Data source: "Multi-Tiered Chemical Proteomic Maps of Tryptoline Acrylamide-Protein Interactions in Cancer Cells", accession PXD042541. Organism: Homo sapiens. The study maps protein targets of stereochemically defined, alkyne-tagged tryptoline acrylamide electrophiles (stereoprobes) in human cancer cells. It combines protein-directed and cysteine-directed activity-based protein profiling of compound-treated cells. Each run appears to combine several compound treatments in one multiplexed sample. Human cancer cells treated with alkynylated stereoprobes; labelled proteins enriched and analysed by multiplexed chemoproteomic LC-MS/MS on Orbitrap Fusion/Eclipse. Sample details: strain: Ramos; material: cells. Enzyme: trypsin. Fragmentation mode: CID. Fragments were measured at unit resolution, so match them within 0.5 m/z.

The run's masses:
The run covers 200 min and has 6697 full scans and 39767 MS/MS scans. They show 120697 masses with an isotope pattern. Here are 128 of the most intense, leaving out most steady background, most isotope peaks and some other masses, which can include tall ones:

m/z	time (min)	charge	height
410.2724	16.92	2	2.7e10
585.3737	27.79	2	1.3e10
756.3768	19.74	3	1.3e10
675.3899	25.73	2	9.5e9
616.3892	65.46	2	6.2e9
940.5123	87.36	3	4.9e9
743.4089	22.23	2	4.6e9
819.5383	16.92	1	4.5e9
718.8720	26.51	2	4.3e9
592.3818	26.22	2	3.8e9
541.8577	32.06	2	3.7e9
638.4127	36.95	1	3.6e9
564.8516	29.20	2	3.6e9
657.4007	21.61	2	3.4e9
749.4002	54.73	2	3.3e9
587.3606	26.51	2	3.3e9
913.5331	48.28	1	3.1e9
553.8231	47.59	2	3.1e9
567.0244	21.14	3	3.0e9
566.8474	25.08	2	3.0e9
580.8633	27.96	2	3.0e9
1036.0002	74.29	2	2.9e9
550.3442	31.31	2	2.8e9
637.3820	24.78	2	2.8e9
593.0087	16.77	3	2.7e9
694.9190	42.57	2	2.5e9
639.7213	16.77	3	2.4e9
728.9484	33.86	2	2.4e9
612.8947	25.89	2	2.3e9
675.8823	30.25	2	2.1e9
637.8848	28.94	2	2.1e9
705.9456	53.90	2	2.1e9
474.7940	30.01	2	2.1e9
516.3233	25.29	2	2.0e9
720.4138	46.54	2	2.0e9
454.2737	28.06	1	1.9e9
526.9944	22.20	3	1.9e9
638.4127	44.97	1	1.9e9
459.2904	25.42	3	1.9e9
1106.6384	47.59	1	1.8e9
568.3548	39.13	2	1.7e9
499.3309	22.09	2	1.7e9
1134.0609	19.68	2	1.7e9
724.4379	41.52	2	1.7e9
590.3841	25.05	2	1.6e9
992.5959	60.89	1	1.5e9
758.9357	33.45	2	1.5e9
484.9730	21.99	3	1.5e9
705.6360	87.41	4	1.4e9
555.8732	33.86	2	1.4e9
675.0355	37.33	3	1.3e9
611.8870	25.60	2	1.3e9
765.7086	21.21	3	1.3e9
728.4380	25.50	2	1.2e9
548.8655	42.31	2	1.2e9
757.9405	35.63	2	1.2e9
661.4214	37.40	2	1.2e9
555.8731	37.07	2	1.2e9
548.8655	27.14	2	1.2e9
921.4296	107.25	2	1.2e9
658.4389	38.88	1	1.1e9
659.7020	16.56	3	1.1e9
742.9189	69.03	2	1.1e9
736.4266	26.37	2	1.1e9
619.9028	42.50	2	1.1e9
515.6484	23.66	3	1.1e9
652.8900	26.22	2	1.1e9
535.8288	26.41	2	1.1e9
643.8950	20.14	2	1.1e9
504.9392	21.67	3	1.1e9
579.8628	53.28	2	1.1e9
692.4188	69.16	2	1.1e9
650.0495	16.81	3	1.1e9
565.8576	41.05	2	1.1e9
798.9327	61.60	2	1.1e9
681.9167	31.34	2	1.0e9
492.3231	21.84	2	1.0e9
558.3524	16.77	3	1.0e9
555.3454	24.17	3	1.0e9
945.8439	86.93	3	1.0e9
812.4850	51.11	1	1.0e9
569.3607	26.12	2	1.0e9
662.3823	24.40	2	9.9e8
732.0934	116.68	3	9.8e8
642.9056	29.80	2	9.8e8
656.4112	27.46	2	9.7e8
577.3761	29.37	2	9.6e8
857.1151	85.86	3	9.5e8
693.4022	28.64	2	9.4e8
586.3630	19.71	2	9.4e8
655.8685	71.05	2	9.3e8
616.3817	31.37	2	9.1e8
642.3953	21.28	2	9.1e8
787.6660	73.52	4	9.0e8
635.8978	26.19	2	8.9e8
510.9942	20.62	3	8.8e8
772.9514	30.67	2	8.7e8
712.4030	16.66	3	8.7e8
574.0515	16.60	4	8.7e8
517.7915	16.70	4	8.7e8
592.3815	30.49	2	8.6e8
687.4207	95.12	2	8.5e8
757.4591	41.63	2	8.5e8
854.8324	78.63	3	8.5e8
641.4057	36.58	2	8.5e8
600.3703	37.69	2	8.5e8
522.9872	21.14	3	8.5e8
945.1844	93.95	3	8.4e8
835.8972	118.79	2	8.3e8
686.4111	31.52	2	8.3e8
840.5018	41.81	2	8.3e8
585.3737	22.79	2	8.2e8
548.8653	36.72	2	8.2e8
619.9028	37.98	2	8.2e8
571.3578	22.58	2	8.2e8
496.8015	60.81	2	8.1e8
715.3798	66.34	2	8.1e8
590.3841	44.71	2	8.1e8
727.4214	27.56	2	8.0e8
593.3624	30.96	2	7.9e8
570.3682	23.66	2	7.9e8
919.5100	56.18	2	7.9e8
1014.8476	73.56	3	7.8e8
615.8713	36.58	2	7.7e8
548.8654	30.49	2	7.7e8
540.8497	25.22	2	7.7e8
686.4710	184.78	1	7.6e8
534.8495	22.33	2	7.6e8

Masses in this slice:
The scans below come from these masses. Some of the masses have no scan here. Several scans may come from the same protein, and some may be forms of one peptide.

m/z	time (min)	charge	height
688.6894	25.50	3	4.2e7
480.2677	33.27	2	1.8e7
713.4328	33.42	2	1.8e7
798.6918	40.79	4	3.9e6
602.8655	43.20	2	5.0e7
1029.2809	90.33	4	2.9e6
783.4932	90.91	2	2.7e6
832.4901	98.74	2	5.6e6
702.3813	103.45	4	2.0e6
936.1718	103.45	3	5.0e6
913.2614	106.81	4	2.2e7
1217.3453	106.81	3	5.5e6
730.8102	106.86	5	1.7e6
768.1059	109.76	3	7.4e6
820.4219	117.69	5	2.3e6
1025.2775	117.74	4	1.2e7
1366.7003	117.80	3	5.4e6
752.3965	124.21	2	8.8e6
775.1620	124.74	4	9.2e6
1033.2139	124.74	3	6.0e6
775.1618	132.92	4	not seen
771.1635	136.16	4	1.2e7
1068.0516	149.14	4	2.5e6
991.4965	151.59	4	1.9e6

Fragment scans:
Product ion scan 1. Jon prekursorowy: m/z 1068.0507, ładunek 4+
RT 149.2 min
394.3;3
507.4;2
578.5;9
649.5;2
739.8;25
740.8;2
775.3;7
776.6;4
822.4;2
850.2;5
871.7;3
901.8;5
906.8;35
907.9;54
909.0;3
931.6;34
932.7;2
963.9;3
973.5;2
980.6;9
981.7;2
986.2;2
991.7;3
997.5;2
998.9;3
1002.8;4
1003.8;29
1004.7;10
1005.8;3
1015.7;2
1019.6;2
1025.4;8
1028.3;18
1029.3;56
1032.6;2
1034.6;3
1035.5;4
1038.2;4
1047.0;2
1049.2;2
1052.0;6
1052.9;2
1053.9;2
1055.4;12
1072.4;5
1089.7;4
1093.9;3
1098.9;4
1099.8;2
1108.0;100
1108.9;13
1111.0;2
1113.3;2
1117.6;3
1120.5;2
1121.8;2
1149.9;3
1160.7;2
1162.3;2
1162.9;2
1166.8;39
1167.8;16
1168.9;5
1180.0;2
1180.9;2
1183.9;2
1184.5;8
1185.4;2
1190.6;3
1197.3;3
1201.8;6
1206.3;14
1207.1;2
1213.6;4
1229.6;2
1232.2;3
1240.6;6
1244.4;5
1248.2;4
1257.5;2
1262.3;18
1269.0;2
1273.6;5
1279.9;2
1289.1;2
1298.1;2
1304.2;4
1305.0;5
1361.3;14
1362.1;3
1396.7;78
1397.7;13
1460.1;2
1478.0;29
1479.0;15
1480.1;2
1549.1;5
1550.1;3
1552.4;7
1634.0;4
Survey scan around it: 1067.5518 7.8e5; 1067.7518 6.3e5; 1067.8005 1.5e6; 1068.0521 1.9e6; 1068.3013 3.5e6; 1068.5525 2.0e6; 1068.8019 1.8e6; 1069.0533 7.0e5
Suggested sequence: [TMTpro]-AAVDDYPLPSHLDLPSFAPPAQLAPTIYPSEEGVTER at M+1
Chance of being right: 0.30
Alternative assignments: [TMTpro]-AAVDDYPLPSHLDLPSFAPPAQ[Deamidated]LAPTIYPSEEGVTER, probability 0.25
The extra dalton could be deamidation or an isotope peak.
From: Autophagy-related protein 2 homolog A (ATG2A, Q2TAZ0), if the peptide is right
Peak labels (first sequence): y8 (906.8), y9 +P (1003.8), y10 +Y (1166.8), y11 +I (1279.9), y13 +PT (1478.0), y13^2 (739.8), y14 +A (1549.1), y19^2 (1028.3), b5 (776.6), b8 +YPL (1149.9), b18^2 (1108.0), b21^2 +PPA (1240.6), y9 isotope (1004.7), y10 isotope (1167.8), y13 isotope (1479.0), y14 isotope (1550.1)

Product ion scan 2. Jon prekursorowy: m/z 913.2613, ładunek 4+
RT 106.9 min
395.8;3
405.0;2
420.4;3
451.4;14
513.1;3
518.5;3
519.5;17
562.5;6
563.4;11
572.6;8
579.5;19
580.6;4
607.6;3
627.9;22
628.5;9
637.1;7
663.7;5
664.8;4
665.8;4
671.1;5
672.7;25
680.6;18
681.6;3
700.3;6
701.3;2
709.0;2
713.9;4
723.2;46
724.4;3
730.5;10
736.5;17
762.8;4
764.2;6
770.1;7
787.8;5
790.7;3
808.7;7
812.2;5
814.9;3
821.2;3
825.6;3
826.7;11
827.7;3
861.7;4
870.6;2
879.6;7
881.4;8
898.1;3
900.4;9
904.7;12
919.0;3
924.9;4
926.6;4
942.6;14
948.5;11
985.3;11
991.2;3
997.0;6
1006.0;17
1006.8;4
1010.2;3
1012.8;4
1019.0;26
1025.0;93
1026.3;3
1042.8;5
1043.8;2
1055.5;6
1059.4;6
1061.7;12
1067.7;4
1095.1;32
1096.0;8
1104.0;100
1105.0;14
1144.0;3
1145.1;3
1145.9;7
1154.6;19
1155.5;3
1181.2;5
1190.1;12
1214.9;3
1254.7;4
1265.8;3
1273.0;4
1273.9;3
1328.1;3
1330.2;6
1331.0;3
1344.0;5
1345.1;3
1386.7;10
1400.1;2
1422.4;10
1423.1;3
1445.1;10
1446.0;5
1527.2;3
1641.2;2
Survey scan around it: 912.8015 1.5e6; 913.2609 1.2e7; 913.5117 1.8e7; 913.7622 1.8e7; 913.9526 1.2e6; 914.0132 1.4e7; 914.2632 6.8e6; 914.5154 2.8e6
Suggested sequence: [TMTpro]-DVPPLSETEATPVPIK[TMTpro]DMEIAQTQK[TMTpro]
Chance of being right: 0.99
From: Microtubule-associated protein 4 (MAP4, P27816)
Peak labels: y1 +K[TMTpro] (451.4), y2 +Q (579.5), y3 +T (680.6), y5 +AQ (879.6), y12^2 (1006.0), y14^2 +PV (1104.0), y14^3 (736.5), y15^2 +T (1154.6), y16^2 +A (1190.1), y20^3 (942.6), b1 +[TMTpro]-D (420.4), b2 +V (519.5), b5 +PPL (826.7), b7 +SE (1042.8), b10^2 +TEA (672.7), b11^2 +T (723.2), b13^2 +PV (821.2), b20^2 (1386.7), y2-NH3 (562.5), y4-H2O (790.7), y2 isotope (580.6), y3 isotope (681.6), b5 isotope (827.7), b7 isotope (1043.8)

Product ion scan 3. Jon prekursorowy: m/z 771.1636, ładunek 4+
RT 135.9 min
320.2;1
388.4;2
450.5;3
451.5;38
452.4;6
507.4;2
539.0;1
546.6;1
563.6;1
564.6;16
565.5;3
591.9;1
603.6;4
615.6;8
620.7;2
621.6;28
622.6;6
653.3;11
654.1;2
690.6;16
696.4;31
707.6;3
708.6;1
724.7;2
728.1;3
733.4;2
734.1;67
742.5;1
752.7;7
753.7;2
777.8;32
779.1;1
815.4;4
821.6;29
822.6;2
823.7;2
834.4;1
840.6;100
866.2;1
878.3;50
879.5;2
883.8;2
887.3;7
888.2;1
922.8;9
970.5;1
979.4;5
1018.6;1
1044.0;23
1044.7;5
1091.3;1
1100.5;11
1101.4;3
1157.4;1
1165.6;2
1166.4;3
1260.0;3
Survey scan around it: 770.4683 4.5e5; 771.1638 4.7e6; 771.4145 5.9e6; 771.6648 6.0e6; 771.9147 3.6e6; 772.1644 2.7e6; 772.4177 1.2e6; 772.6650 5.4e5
Suggested sequence: [TMTpro]-EIEMASEERPPAQALEIMMGLK[TMTpro]
Chance of being right: 0.99
From: Microtubule-associated protein 4 (MAP4, P27816)
Peak labels: y1 +K[TMTpro] (451.5), y2 +L (564.6), y3 +G (621.6), y4 +M (752.7), b9^2 (690.6), b13^2 (887.3), b14^2 +A (922.8), b15^2 +L (979.4), b16^2 +E (1044.0), b17^2 +I (1100.5), b18^2 +M (1165.6), y3-H2O (603.6), b13-H2O^2 (878.3), y1 isotope (452.4), y2 isotope (565.5), y3 isotope (622.6), y4 isotope (753.7)

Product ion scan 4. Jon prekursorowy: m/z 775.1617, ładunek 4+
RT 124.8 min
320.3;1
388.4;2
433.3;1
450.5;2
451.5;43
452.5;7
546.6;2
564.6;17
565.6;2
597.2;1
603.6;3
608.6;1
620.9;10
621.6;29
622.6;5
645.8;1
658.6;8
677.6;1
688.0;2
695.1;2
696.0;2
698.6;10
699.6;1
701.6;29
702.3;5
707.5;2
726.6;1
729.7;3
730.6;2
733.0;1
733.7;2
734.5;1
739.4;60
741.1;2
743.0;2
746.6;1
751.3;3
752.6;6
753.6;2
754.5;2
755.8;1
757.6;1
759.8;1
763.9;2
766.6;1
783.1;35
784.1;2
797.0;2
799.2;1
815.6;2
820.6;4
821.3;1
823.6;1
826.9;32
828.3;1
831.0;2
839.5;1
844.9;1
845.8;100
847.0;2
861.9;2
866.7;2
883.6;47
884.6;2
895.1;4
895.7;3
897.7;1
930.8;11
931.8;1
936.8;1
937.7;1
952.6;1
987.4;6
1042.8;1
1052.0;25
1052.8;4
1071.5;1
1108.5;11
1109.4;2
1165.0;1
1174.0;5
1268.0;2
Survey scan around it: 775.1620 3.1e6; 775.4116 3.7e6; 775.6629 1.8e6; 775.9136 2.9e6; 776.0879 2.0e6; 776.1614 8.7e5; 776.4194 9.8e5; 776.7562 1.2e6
Relative to scan 3, this peptide measures about 15.99 Da heavier. The peaks in common include scan 3's y1, y2, y3 and y4. Moved by the same mass, divided by the ion's charge: that scan's b9^2 to 698.6, b13^2 to 895.1, b14^2 to 930.8, b15^2 to 987.4, b16^2 to 1052.0.
Suggested sequence: [TMTpro]-EIEM[Oxidation]ASEERPPAQALEIMMGLK[TMTpro]
Chance of being right: 0.99
From: Microtubule-associated protein 4 (MAP4, P27816)
Peak labels: y1 +K[TMTpro] (451.5), y2 +L (564.6), y3 +G (621.6), y4 +M (752.6), y5 +M (883.6), b9^2 (698.6), b12^2 +PPA (831.0), b13^2 +Q (895.1), b14^2 +A (930.8), b15^2 +L (987.4), b16^2 +E (1052.0), b17^2 +I (1108.5), y3-H2O (603.6), y1 isotope (452.5), y2 isotope (565.6), y3 isotope (622.6), y4 isotope (753.6), y5 isotope (884.6)

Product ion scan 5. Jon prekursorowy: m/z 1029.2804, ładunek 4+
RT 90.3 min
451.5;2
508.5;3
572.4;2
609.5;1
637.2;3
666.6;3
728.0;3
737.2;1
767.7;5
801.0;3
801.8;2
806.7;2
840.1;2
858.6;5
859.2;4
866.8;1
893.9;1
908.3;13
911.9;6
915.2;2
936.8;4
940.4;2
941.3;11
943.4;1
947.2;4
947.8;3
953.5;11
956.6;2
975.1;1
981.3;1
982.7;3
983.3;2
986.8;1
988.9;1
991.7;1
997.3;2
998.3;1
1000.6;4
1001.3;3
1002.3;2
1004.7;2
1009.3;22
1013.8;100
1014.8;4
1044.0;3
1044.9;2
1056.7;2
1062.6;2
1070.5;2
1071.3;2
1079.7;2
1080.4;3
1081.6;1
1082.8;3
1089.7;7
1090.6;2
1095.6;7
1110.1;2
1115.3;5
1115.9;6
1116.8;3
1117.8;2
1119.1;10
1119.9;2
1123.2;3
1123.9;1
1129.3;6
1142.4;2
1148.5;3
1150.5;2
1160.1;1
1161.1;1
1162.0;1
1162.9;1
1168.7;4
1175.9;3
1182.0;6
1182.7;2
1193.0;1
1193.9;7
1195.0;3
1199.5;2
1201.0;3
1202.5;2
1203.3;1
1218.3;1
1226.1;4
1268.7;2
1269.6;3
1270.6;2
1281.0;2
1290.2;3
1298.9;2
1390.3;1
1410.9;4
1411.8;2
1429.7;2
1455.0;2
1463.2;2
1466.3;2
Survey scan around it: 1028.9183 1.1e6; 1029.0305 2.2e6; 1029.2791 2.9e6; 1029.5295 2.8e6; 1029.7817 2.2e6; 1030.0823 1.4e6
Suggested sequence: [TMTpro]-GISEDSHLESLQDVGQSAAPTFM[Oxidation]ISPETVTGTGK[TMTpro]
Chance of being right: 0.99
From: Microtubule-associated protein 4 (MAP4, P27816)
Peak labels: y2 +GK[TMTpro] (508.5), y4 +GT (666.6), y5 +T (767.7), y9 (1193.9), b5 (806.7), b14^2 (908.3), b19^2 (1115.3), y9 isotope (1195.0)

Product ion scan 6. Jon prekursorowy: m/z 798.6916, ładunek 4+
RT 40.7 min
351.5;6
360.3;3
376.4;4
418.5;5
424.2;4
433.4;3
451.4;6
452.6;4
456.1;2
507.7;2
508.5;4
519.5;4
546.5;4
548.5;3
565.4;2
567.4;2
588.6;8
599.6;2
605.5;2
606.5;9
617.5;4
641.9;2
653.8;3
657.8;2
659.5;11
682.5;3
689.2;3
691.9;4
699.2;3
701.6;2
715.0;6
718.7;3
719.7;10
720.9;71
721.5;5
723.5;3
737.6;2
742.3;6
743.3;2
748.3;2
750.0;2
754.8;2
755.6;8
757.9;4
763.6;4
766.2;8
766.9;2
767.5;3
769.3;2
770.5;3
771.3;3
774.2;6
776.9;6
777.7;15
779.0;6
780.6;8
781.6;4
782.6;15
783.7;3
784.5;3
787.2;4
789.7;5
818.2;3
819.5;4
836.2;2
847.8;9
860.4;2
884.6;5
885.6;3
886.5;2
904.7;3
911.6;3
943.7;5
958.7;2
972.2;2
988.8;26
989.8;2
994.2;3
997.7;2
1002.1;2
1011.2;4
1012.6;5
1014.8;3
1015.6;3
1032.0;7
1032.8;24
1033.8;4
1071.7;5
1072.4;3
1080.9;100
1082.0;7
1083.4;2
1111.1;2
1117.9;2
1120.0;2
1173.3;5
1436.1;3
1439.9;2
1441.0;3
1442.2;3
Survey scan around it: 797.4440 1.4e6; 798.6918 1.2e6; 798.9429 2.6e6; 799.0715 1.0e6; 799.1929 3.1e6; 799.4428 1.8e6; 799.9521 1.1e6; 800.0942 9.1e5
Suggested sequence: [TMTpro]-ITSLQGQPSPDEEENEHLK[TMTpro]K[TMTpro]
Chance of being right: 0.99
From: Cerebellar degeneration-related protein 2 (CDR2, Q01850)
Peak labels: y1 +K[TMTpro] (451.4), y11^2 (988.8), y11^3 (659.5), y13^2 +PS (1080.9), y13^3 (720.9), y15^3 +GQ (782.6), b1 +[TMTpro]-I (418.5), b2 +T (519.5), b3 +S (606.5), b4 +L (719.7), b5 +Q (847.8), b6 +G (904.7), b7 +Q (1032.8), b7 isotope (1033.8)

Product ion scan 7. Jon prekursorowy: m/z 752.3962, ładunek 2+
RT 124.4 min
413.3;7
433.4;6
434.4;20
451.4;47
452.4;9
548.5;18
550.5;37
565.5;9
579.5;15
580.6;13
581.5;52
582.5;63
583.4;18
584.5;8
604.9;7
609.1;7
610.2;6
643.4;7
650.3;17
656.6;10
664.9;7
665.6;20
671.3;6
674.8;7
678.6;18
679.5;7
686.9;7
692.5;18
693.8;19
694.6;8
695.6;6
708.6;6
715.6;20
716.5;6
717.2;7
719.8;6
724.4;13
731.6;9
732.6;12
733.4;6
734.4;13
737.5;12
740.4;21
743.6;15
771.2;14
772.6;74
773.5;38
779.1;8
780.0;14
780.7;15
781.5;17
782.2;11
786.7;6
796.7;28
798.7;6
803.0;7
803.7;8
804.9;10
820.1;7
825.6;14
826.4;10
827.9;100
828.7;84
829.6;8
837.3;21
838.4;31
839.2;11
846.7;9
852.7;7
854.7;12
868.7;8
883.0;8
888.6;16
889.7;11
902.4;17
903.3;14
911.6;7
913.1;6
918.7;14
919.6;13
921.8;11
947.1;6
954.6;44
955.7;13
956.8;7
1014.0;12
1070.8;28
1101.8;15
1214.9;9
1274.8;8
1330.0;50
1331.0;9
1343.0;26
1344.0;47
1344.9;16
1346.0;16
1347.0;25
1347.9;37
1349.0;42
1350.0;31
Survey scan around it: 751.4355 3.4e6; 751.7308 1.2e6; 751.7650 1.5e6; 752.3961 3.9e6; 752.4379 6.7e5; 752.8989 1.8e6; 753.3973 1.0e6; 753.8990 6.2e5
Suggested sequence: [TMTpro]-EMLFEFIDR
Chance of being right: 0.90
From: mRNA-capping enzyme (RNGTT, O60942)
Peak labels: y4 (550.5), y8 (1070.8), b1 +[TMTpro]-E (434.4), b2 +M (565.5), b3 +L (678.6), b4 +F (825.6), b5 +E (954.6), b6 +F (1101.8), b7 +I (1214.9), b8 +D (1330.0), p-H2O^2 (743.6), b5 isotope (955.7), b8 isotope (1331.0)

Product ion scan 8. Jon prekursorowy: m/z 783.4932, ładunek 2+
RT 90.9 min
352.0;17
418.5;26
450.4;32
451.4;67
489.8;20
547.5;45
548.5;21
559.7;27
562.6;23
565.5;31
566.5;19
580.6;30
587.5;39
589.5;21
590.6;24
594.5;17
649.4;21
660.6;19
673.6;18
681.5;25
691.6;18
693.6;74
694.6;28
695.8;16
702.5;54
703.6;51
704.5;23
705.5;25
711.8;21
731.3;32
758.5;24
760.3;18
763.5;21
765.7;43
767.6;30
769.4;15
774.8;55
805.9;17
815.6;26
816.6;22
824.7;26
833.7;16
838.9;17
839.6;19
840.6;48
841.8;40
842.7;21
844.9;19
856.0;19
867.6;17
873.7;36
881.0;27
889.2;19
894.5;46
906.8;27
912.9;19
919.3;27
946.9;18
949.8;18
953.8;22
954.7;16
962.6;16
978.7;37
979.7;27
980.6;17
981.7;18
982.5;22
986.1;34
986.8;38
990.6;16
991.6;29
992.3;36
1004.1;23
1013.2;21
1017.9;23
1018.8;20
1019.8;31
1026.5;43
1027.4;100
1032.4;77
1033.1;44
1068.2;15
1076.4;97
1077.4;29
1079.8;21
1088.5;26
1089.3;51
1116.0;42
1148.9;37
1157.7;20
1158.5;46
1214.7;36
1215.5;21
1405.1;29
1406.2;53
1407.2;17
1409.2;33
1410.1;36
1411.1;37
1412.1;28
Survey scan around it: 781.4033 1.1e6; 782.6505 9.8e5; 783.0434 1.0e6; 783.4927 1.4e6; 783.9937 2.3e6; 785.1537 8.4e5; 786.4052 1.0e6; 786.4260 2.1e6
Suggested sequence: [TMTpro]-LEINVLEK[TMTpro]
Chance of being right: 0.99
From: Dual specificity protein kinase CLK2 (CLK2, P49760)
Peak labels: y1 +K[TMTpro] (451.4), y2 +E (580.6), y3 +L (693.6), y5 +NV (906.8), y6 +I (1019.8), y7 +E (1148.9), b1 +[TMTpro]-L (418.5), b2 +E (547.5), b3 +I (660.6), b5 +NV (873.7), b6 +L (986.8), b7 +E (1116.0), p-H2O^2 (774.8), b2 isotope (548.5), y3 isotope (694.6)

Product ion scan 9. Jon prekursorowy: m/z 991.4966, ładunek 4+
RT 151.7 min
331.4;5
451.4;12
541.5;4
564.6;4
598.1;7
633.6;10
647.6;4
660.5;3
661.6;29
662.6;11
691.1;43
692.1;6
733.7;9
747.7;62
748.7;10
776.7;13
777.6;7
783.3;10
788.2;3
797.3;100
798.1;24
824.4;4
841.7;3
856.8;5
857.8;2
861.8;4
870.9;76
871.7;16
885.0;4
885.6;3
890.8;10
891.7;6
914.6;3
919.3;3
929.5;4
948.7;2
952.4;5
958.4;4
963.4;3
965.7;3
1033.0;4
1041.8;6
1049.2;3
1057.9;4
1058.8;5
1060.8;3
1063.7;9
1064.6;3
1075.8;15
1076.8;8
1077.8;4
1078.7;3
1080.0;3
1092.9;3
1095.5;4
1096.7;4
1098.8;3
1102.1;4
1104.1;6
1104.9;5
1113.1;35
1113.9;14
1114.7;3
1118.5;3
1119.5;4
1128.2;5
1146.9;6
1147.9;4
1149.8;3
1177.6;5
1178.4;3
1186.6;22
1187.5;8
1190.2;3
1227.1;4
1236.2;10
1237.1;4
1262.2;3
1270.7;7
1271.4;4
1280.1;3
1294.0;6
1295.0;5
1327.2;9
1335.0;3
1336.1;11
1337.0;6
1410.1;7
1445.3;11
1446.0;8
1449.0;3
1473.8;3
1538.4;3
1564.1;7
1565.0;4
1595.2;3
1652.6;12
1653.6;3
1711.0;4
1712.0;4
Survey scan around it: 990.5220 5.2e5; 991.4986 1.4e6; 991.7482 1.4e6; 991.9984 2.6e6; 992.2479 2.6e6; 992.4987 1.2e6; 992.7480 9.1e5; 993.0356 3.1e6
Suggested sequence: [TMTpro]-MYHDDDLADLVFPSSATADTSIFAGQNDPLK[TMTpro]
Chance of being right: 0.99
From: Microtubule-associated protein 4 (MAP4, P27816)
Peak labels: y1 +K[TMTpro] (451.4), y2 +L (564.6), y3 +P (661.6), y3^2 (331.4), y4 +D (776.7), y5 +N (890.8), y7 +GQ (1075.8), y8 +A (1146.9), y9 +F (1294.0), y12 +TSI (1595.2), b8^2 (633.6), b9^2 +D (691.1), b11^2 +LV (797.3), b12^2 +F (870.9), b5-H2O (948.7), b10^2 or y11^2 (747.7), y3 isotope (662.6), y4 isotope (777.6), y5 isotope (891.7), y7 isotope (1076.8), y8 isotope (1147.9), y9 isotope (1295.0)

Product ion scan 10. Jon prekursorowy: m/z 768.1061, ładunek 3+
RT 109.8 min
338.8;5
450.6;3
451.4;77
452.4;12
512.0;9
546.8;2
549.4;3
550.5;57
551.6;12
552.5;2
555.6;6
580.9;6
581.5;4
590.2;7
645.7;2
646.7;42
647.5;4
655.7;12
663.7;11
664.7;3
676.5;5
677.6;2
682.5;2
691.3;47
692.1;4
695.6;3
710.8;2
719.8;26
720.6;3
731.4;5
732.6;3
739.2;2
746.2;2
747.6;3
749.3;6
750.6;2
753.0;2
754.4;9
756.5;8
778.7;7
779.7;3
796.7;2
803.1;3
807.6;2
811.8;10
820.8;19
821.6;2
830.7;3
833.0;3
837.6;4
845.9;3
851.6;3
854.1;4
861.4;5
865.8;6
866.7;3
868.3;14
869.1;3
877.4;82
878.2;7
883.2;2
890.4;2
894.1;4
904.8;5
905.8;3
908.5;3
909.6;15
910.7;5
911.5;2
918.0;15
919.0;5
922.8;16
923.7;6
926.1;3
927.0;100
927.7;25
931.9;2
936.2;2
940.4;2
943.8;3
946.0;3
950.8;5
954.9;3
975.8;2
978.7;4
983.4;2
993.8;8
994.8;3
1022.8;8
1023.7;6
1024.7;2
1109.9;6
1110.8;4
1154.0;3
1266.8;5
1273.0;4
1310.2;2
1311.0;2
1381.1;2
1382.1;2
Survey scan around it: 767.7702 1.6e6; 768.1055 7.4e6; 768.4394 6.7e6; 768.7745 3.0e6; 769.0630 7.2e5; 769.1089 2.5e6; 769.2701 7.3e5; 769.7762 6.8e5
Suggested sequence: [TMTpro]-SSSETILSSLAGSDIVK[TMTpro]
Chance of being right: 0.99
From: Cerebellar degeneration-related protein 2 (CDR2, Q01850)
Peak labels: y1 +K[TMTpro] (451.4), y2 +V (550.5), y3 +I (663.7), y4 +D (778.7), y5 +S (865.8), y6 +G (922.8), y7 +A (993.8), b4 (695.6), b6 +TI (909.6), b7 +L (1022.8), b7^2 (512.0), b10^2 +SSL (655.7), b11^2 +A (691.3), b12^2 +G (719.8), b14^2 +SD (820.8), b15^2 +I (877.4), b16^2 +V (927.0), y7-H2O (975.8), b10-H2O^2 (646.7), b14-H2O^2 (811.8), b15-H2O^2 (868.3), y12^2 or b13-H2O^2 (754.4), y1 isotope (452.4), y2 isotope (551.6), y3 isotope (664.7), y4 isotope (779.7), y5 isotope (866.7), b6 isotope (910.7), y6 isotope (923.7), b7 isotope (1023.7)

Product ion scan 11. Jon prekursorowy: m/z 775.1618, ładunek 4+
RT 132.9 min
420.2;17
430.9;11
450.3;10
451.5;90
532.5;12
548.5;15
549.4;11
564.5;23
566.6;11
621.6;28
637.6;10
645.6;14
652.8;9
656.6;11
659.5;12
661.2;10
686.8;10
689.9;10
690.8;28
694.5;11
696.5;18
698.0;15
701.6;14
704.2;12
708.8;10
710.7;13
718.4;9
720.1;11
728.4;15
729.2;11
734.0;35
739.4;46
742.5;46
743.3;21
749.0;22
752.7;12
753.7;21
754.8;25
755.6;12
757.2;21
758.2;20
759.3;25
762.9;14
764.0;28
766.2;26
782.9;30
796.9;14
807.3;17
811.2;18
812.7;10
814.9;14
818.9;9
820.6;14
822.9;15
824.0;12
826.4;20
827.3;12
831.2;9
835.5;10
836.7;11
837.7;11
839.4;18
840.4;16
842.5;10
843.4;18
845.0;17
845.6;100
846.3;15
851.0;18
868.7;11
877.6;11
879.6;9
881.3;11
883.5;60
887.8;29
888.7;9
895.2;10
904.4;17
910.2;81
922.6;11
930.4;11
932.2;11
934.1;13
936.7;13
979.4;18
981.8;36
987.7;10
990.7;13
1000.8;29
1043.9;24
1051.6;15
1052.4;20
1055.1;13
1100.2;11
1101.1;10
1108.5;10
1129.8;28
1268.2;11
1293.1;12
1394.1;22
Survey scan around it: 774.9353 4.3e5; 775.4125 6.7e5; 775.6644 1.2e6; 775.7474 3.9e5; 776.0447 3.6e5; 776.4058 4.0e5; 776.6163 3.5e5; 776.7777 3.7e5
Same precursor as scan 4, but 8 min later. A modification may sit on another residue here, which would move the fragments between the two sites. Recurring here: scan 4's y1, y2, y3 and y4.
Suggested sequence: [TMTpro]-EIEMASEERPPAQALEIM[Oxidation]MGLK[TMTpro]
Chance of being right: 0.65
Alternative assignments: [TMTpro]-EIEM[Oxidation]ASEERPPAQALEIMMGLK[TMTpro], probability 0.15; [TMTpro]-EIEMASEERPPAQALEIMM[Oxidation]GLK[TMTpro], probability 0.15
Localization is not certain.
From: Microtubule-associated protein 4 (MAP4, P27816)
Peak labels (first sequence): y1 +K[TMTpro] (451.5), y2 +L (564.5), y3 +G (621.6), y4 +M (752.7), b14^2 (922.6), b15^2 +L (979.4), b16^2 +E (1043.9), b17^2 +I (1100.2)

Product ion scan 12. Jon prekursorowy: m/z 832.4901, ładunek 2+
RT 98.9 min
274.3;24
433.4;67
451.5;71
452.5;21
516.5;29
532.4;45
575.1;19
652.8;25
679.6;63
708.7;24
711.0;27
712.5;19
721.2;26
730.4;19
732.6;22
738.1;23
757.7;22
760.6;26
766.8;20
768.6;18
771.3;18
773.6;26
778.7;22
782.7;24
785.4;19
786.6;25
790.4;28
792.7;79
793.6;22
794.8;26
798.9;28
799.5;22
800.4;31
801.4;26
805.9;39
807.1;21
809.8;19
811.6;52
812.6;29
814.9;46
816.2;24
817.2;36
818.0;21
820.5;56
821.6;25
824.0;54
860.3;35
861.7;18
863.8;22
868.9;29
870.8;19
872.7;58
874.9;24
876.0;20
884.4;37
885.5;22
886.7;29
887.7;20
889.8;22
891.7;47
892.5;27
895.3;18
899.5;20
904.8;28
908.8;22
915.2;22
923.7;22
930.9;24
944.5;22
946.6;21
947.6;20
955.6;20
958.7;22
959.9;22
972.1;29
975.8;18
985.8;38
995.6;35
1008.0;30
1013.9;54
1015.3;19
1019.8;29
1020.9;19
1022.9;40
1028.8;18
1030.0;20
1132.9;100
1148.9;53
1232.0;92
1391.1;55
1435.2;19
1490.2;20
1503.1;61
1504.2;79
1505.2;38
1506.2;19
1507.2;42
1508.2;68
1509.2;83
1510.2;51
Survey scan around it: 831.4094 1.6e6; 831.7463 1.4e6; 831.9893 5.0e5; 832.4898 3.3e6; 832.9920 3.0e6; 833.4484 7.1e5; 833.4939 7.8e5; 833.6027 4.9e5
Suggested sequence: [TMTpro]-QVFIVQELEVR
Chance of being right: 0.99
From: Autophagy-related protein 2 homolog A (ATG2A, Q2TAZ0)
Peak labels: y2 +VR (274.3), y4 +LE (516.5), y6 +QE (773.6), y7 +V (872.7), y8 +I (985.8), y9 +F (1132.9), y10 +V (1232.0), b1 +[TMTpro]-Q (433.4), b2 +V (532.4), b3 +F (679.6), b4 +I (792.7), b5 +V (891.7), b6 +Q (1019.8), b7 +E (1148.9), b9 +LE (1391.1), b10 +V (1490.2), b4 isotope (793.6), b6 isotope (1020.9)

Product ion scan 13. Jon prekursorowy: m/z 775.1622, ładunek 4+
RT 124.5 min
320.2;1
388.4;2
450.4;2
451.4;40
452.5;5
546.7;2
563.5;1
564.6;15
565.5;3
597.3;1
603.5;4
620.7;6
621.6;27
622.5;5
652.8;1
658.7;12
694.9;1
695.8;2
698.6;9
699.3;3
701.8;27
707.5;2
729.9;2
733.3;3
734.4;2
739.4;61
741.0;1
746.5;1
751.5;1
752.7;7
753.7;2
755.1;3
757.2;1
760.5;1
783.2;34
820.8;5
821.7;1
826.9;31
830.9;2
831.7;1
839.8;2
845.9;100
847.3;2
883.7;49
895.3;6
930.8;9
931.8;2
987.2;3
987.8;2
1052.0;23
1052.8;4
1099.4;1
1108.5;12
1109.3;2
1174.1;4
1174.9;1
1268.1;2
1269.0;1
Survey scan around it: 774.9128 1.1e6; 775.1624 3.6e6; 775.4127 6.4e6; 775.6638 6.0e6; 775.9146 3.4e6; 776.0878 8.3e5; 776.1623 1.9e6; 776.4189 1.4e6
The same precursor as scan 4 and at about the same time. The peaks in common include scan 4's b15^2, b16^2, b17^2, y1, y2, y3, y4 and y5.
Suggested sequence: [TMTpro]-EIEM[Oxidation]ASEERPPAQALEIMMGLK[TMTpro]
Chance of being right: 0.99
From: Microtubule-associated protein 4 (MAP4, P27816)
Peak labels: y1 +K[TMTpro] (451.4), y2 +L (564.6), y3 +G (621.6), y4 +M (752.7), y5 +M (883.7), y11^2 (755.1), b9^2 (698.6), b13^2 (895.3), b14^2 +A (930.8), b15^2 +L (987.2), b16^2 +E (1052.0), b17^2 +I (1108.5), y3-H2O (603.5), y1 isotope (452.5), y2 isotope (565.5), y3 isotope (622.5), y4 isotope (753.7)

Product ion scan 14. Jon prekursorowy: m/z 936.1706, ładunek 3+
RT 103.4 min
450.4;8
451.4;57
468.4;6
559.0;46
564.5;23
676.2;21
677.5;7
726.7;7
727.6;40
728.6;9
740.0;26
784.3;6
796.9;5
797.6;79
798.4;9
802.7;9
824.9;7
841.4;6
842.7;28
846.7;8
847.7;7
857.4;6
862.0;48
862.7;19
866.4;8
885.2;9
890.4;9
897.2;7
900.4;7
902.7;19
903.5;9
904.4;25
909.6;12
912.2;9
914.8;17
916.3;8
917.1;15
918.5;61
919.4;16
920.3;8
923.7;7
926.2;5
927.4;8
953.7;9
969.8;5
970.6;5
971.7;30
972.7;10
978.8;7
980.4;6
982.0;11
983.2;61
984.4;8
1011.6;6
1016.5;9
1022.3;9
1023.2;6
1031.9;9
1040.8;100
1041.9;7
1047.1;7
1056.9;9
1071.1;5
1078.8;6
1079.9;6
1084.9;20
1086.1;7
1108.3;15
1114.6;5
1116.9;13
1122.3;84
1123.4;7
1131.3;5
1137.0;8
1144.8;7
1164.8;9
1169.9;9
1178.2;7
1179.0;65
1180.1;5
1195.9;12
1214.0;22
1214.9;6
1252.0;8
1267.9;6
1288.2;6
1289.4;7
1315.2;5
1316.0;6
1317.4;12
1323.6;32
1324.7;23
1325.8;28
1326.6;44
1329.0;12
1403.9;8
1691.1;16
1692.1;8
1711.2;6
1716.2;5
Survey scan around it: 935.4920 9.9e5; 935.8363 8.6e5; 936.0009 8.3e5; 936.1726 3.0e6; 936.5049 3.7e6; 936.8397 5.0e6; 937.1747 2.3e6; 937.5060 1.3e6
Suggested sequence: [TMTpro]-K[TMTpro]TYDSFQDELEDYIK[TMTpro]
Chance of being right: 0.99
From: Lysine-rich coiled-coil protein 1 (KRCC1, Q9NPI7) (or a close relative)
Peak labels: y1 +K[TMTpro] (451.4), y2 +I (564.5), y3 +Y (727.6), y4 +D (842.7), y5 +E (971.7), y6 +L (1084.9), y7 +E (1214.0), y8 +D (1329.0), y10^2 +FQ (802.7), y11 +S (1691.1), b4 (1116.9), b4^2 (559.0), b6^2 +SF (676.2), b7^2 +Q (740.0), b8^2 +D (797.6), b9^2 +E (862.0), b10^2 +L (918.5), b11^2 +E (983.2), b12^2 +D (1040.8), b13^2 +Y (1122.3), b14^2 +I (1179.0), y5-H2O (953.7), b10-H2O^2 (909.6), b12-H2O^2 (1031.9), b14-H2O^2 (1169.9), y3 isotope (728.6), y5 isotope (972.7), y7 isotope (1214.9), y11 isotope (1692.1)

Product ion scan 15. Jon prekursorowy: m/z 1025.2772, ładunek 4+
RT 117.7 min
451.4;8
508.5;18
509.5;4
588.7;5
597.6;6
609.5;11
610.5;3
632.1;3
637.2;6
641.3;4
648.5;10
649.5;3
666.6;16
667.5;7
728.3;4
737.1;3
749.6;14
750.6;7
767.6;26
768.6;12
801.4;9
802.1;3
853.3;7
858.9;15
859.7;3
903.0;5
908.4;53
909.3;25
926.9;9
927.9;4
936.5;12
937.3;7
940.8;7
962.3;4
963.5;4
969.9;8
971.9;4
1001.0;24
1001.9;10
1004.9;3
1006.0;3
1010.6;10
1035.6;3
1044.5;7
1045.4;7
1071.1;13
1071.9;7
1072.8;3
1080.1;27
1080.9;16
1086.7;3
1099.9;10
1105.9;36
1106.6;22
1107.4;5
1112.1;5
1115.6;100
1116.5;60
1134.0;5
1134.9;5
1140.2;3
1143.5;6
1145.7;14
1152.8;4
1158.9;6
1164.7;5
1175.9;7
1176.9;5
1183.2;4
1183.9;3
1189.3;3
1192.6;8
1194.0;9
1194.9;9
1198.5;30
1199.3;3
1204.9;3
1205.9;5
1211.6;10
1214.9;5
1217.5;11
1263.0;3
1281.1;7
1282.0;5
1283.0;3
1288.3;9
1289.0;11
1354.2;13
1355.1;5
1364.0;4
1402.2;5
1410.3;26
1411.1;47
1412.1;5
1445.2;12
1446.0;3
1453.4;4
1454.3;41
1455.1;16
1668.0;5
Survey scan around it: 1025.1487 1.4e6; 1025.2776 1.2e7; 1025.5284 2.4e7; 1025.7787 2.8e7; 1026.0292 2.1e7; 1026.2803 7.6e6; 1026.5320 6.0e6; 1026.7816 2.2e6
Against scan 5, this peptide measures about 16.01 Da lighter. The peaks in common include that scan's b14^2, y2, y4, y5 and y9.
Suggested sequence: [TMTpro]-GISEDSHLESLQDVGQSAAPTFMISPETVTGTGK[TMTpro]
Chance of being right: 0.90
From: Microtubule-associated protein 4 (MAP4, P27816)
Peak labels: y1 +K[TMTpro] (451.4), y2 +G (508.5), y3 +T (609.5), y4 +G (666.6), y5 +T (767.6), y9 (1194.0), b12^2 (801.4), b13^2 +D (858.9), b14^2 +V (908.4), b15^2 +G (936.5), b16^2 +Q (1001.0), b25^2 (1453.4), y4-H2O (648.5), y5-H2O (749.6), y2 isotope (509.5), y3 isotope (610.5), y4 isotope (667.5), y5 isotope (768.6)

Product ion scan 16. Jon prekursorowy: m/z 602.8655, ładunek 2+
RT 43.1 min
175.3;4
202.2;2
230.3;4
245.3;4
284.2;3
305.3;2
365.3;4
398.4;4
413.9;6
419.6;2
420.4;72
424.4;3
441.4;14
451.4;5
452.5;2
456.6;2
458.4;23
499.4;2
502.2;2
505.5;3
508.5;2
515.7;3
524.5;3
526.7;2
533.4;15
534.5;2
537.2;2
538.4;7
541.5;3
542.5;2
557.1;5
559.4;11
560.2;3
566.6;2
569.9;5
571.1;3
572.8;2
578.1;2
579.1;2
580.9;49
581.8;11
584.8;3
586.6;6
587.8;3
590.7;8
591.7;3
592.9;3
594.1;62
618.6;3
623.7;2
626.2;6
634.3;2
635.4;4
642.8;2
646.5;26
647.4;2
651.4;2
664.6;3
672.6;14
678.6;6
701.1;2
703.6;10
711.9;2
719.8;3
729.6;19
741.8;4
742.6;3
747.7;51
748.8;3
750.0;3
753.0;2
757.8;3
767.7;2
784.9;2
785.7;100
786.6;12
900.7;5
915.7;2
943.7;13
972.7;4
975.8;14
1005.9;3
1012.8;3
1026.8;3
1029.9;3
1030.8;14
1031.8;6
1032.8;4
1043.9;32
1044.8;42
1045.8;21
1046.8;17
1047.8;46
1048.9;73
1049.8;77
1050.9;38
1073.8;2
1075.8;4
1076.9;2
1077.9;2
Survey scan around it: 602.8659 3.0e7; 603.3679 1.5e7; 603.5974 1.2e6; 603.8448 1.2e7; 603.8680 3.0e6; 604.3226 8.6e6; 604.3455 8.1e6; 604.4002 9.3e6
Suggested sequence: [TMTpro]-DLLTPVSR
Chance of being right: 0.99
From: Alpha-ketoglutarate-dependent dioxygenase FTO (FTO, Q9C0B1)
Peak labels: y1 +R (175.3), y4 +PVS (458.4), y5 +T (559.4), y6 +L (672.6), y7 +L (785.7), b1 +[TMTpro]-D (420.4), b2 +L (533.4), b3 +L (646.5), b4 +T (747.7), b6 +PV (943.7), b7 +S (1030.8), y2-NH3 (245.3), y4-NH3 (441.4), y5-H2O (541.5), y7-H2O (767.7), b4-H2O (729.6), b7-H2O (1012.8), a2 (505.5), a3 (618.6), a6 (915.7), p-H2O^2 (594.1), b2 isotope (534.5), y5 isotope (560.2), b3 isotope (647.4), b4 isotope (748.8), y7 isotope (786.6), b7 isotope (1031.8)

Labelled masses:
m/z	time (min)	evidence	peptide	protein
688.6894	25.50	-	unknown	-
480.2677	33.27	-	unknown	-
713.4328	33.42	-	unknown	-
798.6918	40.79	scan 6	[TMTpro]-ITSLQGQPSPDEEENEHLK[TMTpro]K[TMTpro]	CDR2
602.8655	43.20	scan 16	[TMTpro]-DLLTPVSR	FTO
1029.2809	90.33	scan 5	[TMTpro]-GISEDSHLESLQDVGQSAAPTFM[Oxidation]ISPETVTGTGK[TMTpro]	MAP4
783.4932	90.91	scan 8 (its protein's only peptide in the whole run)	[TMTpro]-LEINVLEK[TMTpro]	CLK2 (rests on one peptide)
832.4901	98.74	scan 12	[TMTpro]-QVFIVQELEVR	ATG2A
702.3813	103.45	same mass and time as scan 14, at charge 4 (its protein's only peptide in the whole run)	[TMTpro]-K[TMTpro]TYDSFQDELEDYIK[TMTpro]	KRCC1 (or a close relative) (rests on one peptide)
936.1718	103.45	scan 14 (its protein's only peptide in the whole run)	[TMTpro]-K[TMTpro]TYDSFQDELEDYIK[TMTpro]	KRCC1 (or a close relative) (rests on one peptide)
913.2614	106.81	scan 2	[TMTpro]-DVPPLSETEATPVPIK[TMTpro]DMEIAQTQK[TMTpro]	MAP4
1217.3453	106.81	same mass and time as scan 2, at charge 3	[TMTpro]-DVPPLSETEATPVPIK[TMTpro]DMEIAQTQK[TMTpro]	MAP4
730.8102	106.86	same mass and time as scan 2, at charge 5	[TMTpro]-DVPPLSETEATPVPIK[TMTpro]DMEIAQTQK[TMTpro]	MAP4
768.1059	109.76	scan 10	[TMTpro]-SSSETILSSLAGSDIVK[TMTpro]	CDR2
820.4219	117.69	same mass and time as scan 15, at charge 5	[TMTpro]-GISEDSHLESLQDVGQSAAPTFMISPETVTGTGK[TMTpro]	MAP4
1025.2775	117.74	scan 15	[TMTpro]-GISEDSHLESLQDVGQSAAPTFMISPETVTGTGK[TMTpro]	MAP4
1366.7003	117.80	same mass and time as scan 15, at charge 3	[TMTpro]-GISEDSHLESLQDVGQSAAPTFMISPETVTGTGK[TMTpro]	MAP4
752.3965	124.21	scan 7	[TMTpro]-EMLFEFIDR	RNGTT
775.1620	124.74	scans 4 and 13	[TMTpro]-EIEM[Oxidation]ASEERPPAQALEIMMGLK[TMTpro]	MAP4
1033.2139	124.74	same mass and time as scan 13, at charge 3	[TMTpro]-EIEM[Oxidation]ASEERPPAQALEIMMGLK[TMTpro]	MAP4
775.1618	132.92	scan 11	[TMTpro]-EIEMASEERPPAQALEIM[Oxidation]MGLK[TMTpro] (site uncertain)	MAP4
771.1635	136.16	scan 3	[TMTpro]-EIEMASEERPPAQALEIMMGLK[TMTpro]	MAP4
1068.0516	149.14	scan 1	[TMTpro]-AAVDDYPLPSHLDLPSFAPPAQLAPTIYPSEEGVTER at M+1 (only a guess)	ATG2A, if the peptide is right
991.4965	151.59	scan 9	[TMTpro]-MYHDDDLADLVFPSSATADTSIFAGQNDPLK[TMTpro]	MAP4

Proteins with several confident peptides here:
- Scans 2, 3, 4, 5, 9, 11, 13 and 15: 4 peptides of Microtubule-associated protein 4 (MAP4, P27816). These scans cover residues 143-173, 225-246 and 575-633 of its 1152 residues.
- Scans 6 and 10: 2 peptides of Cerebellar degeneration-related protein 2 (CDR2, Q01850). These scans cover residues 181-200 and 309-325 of its 454 residues.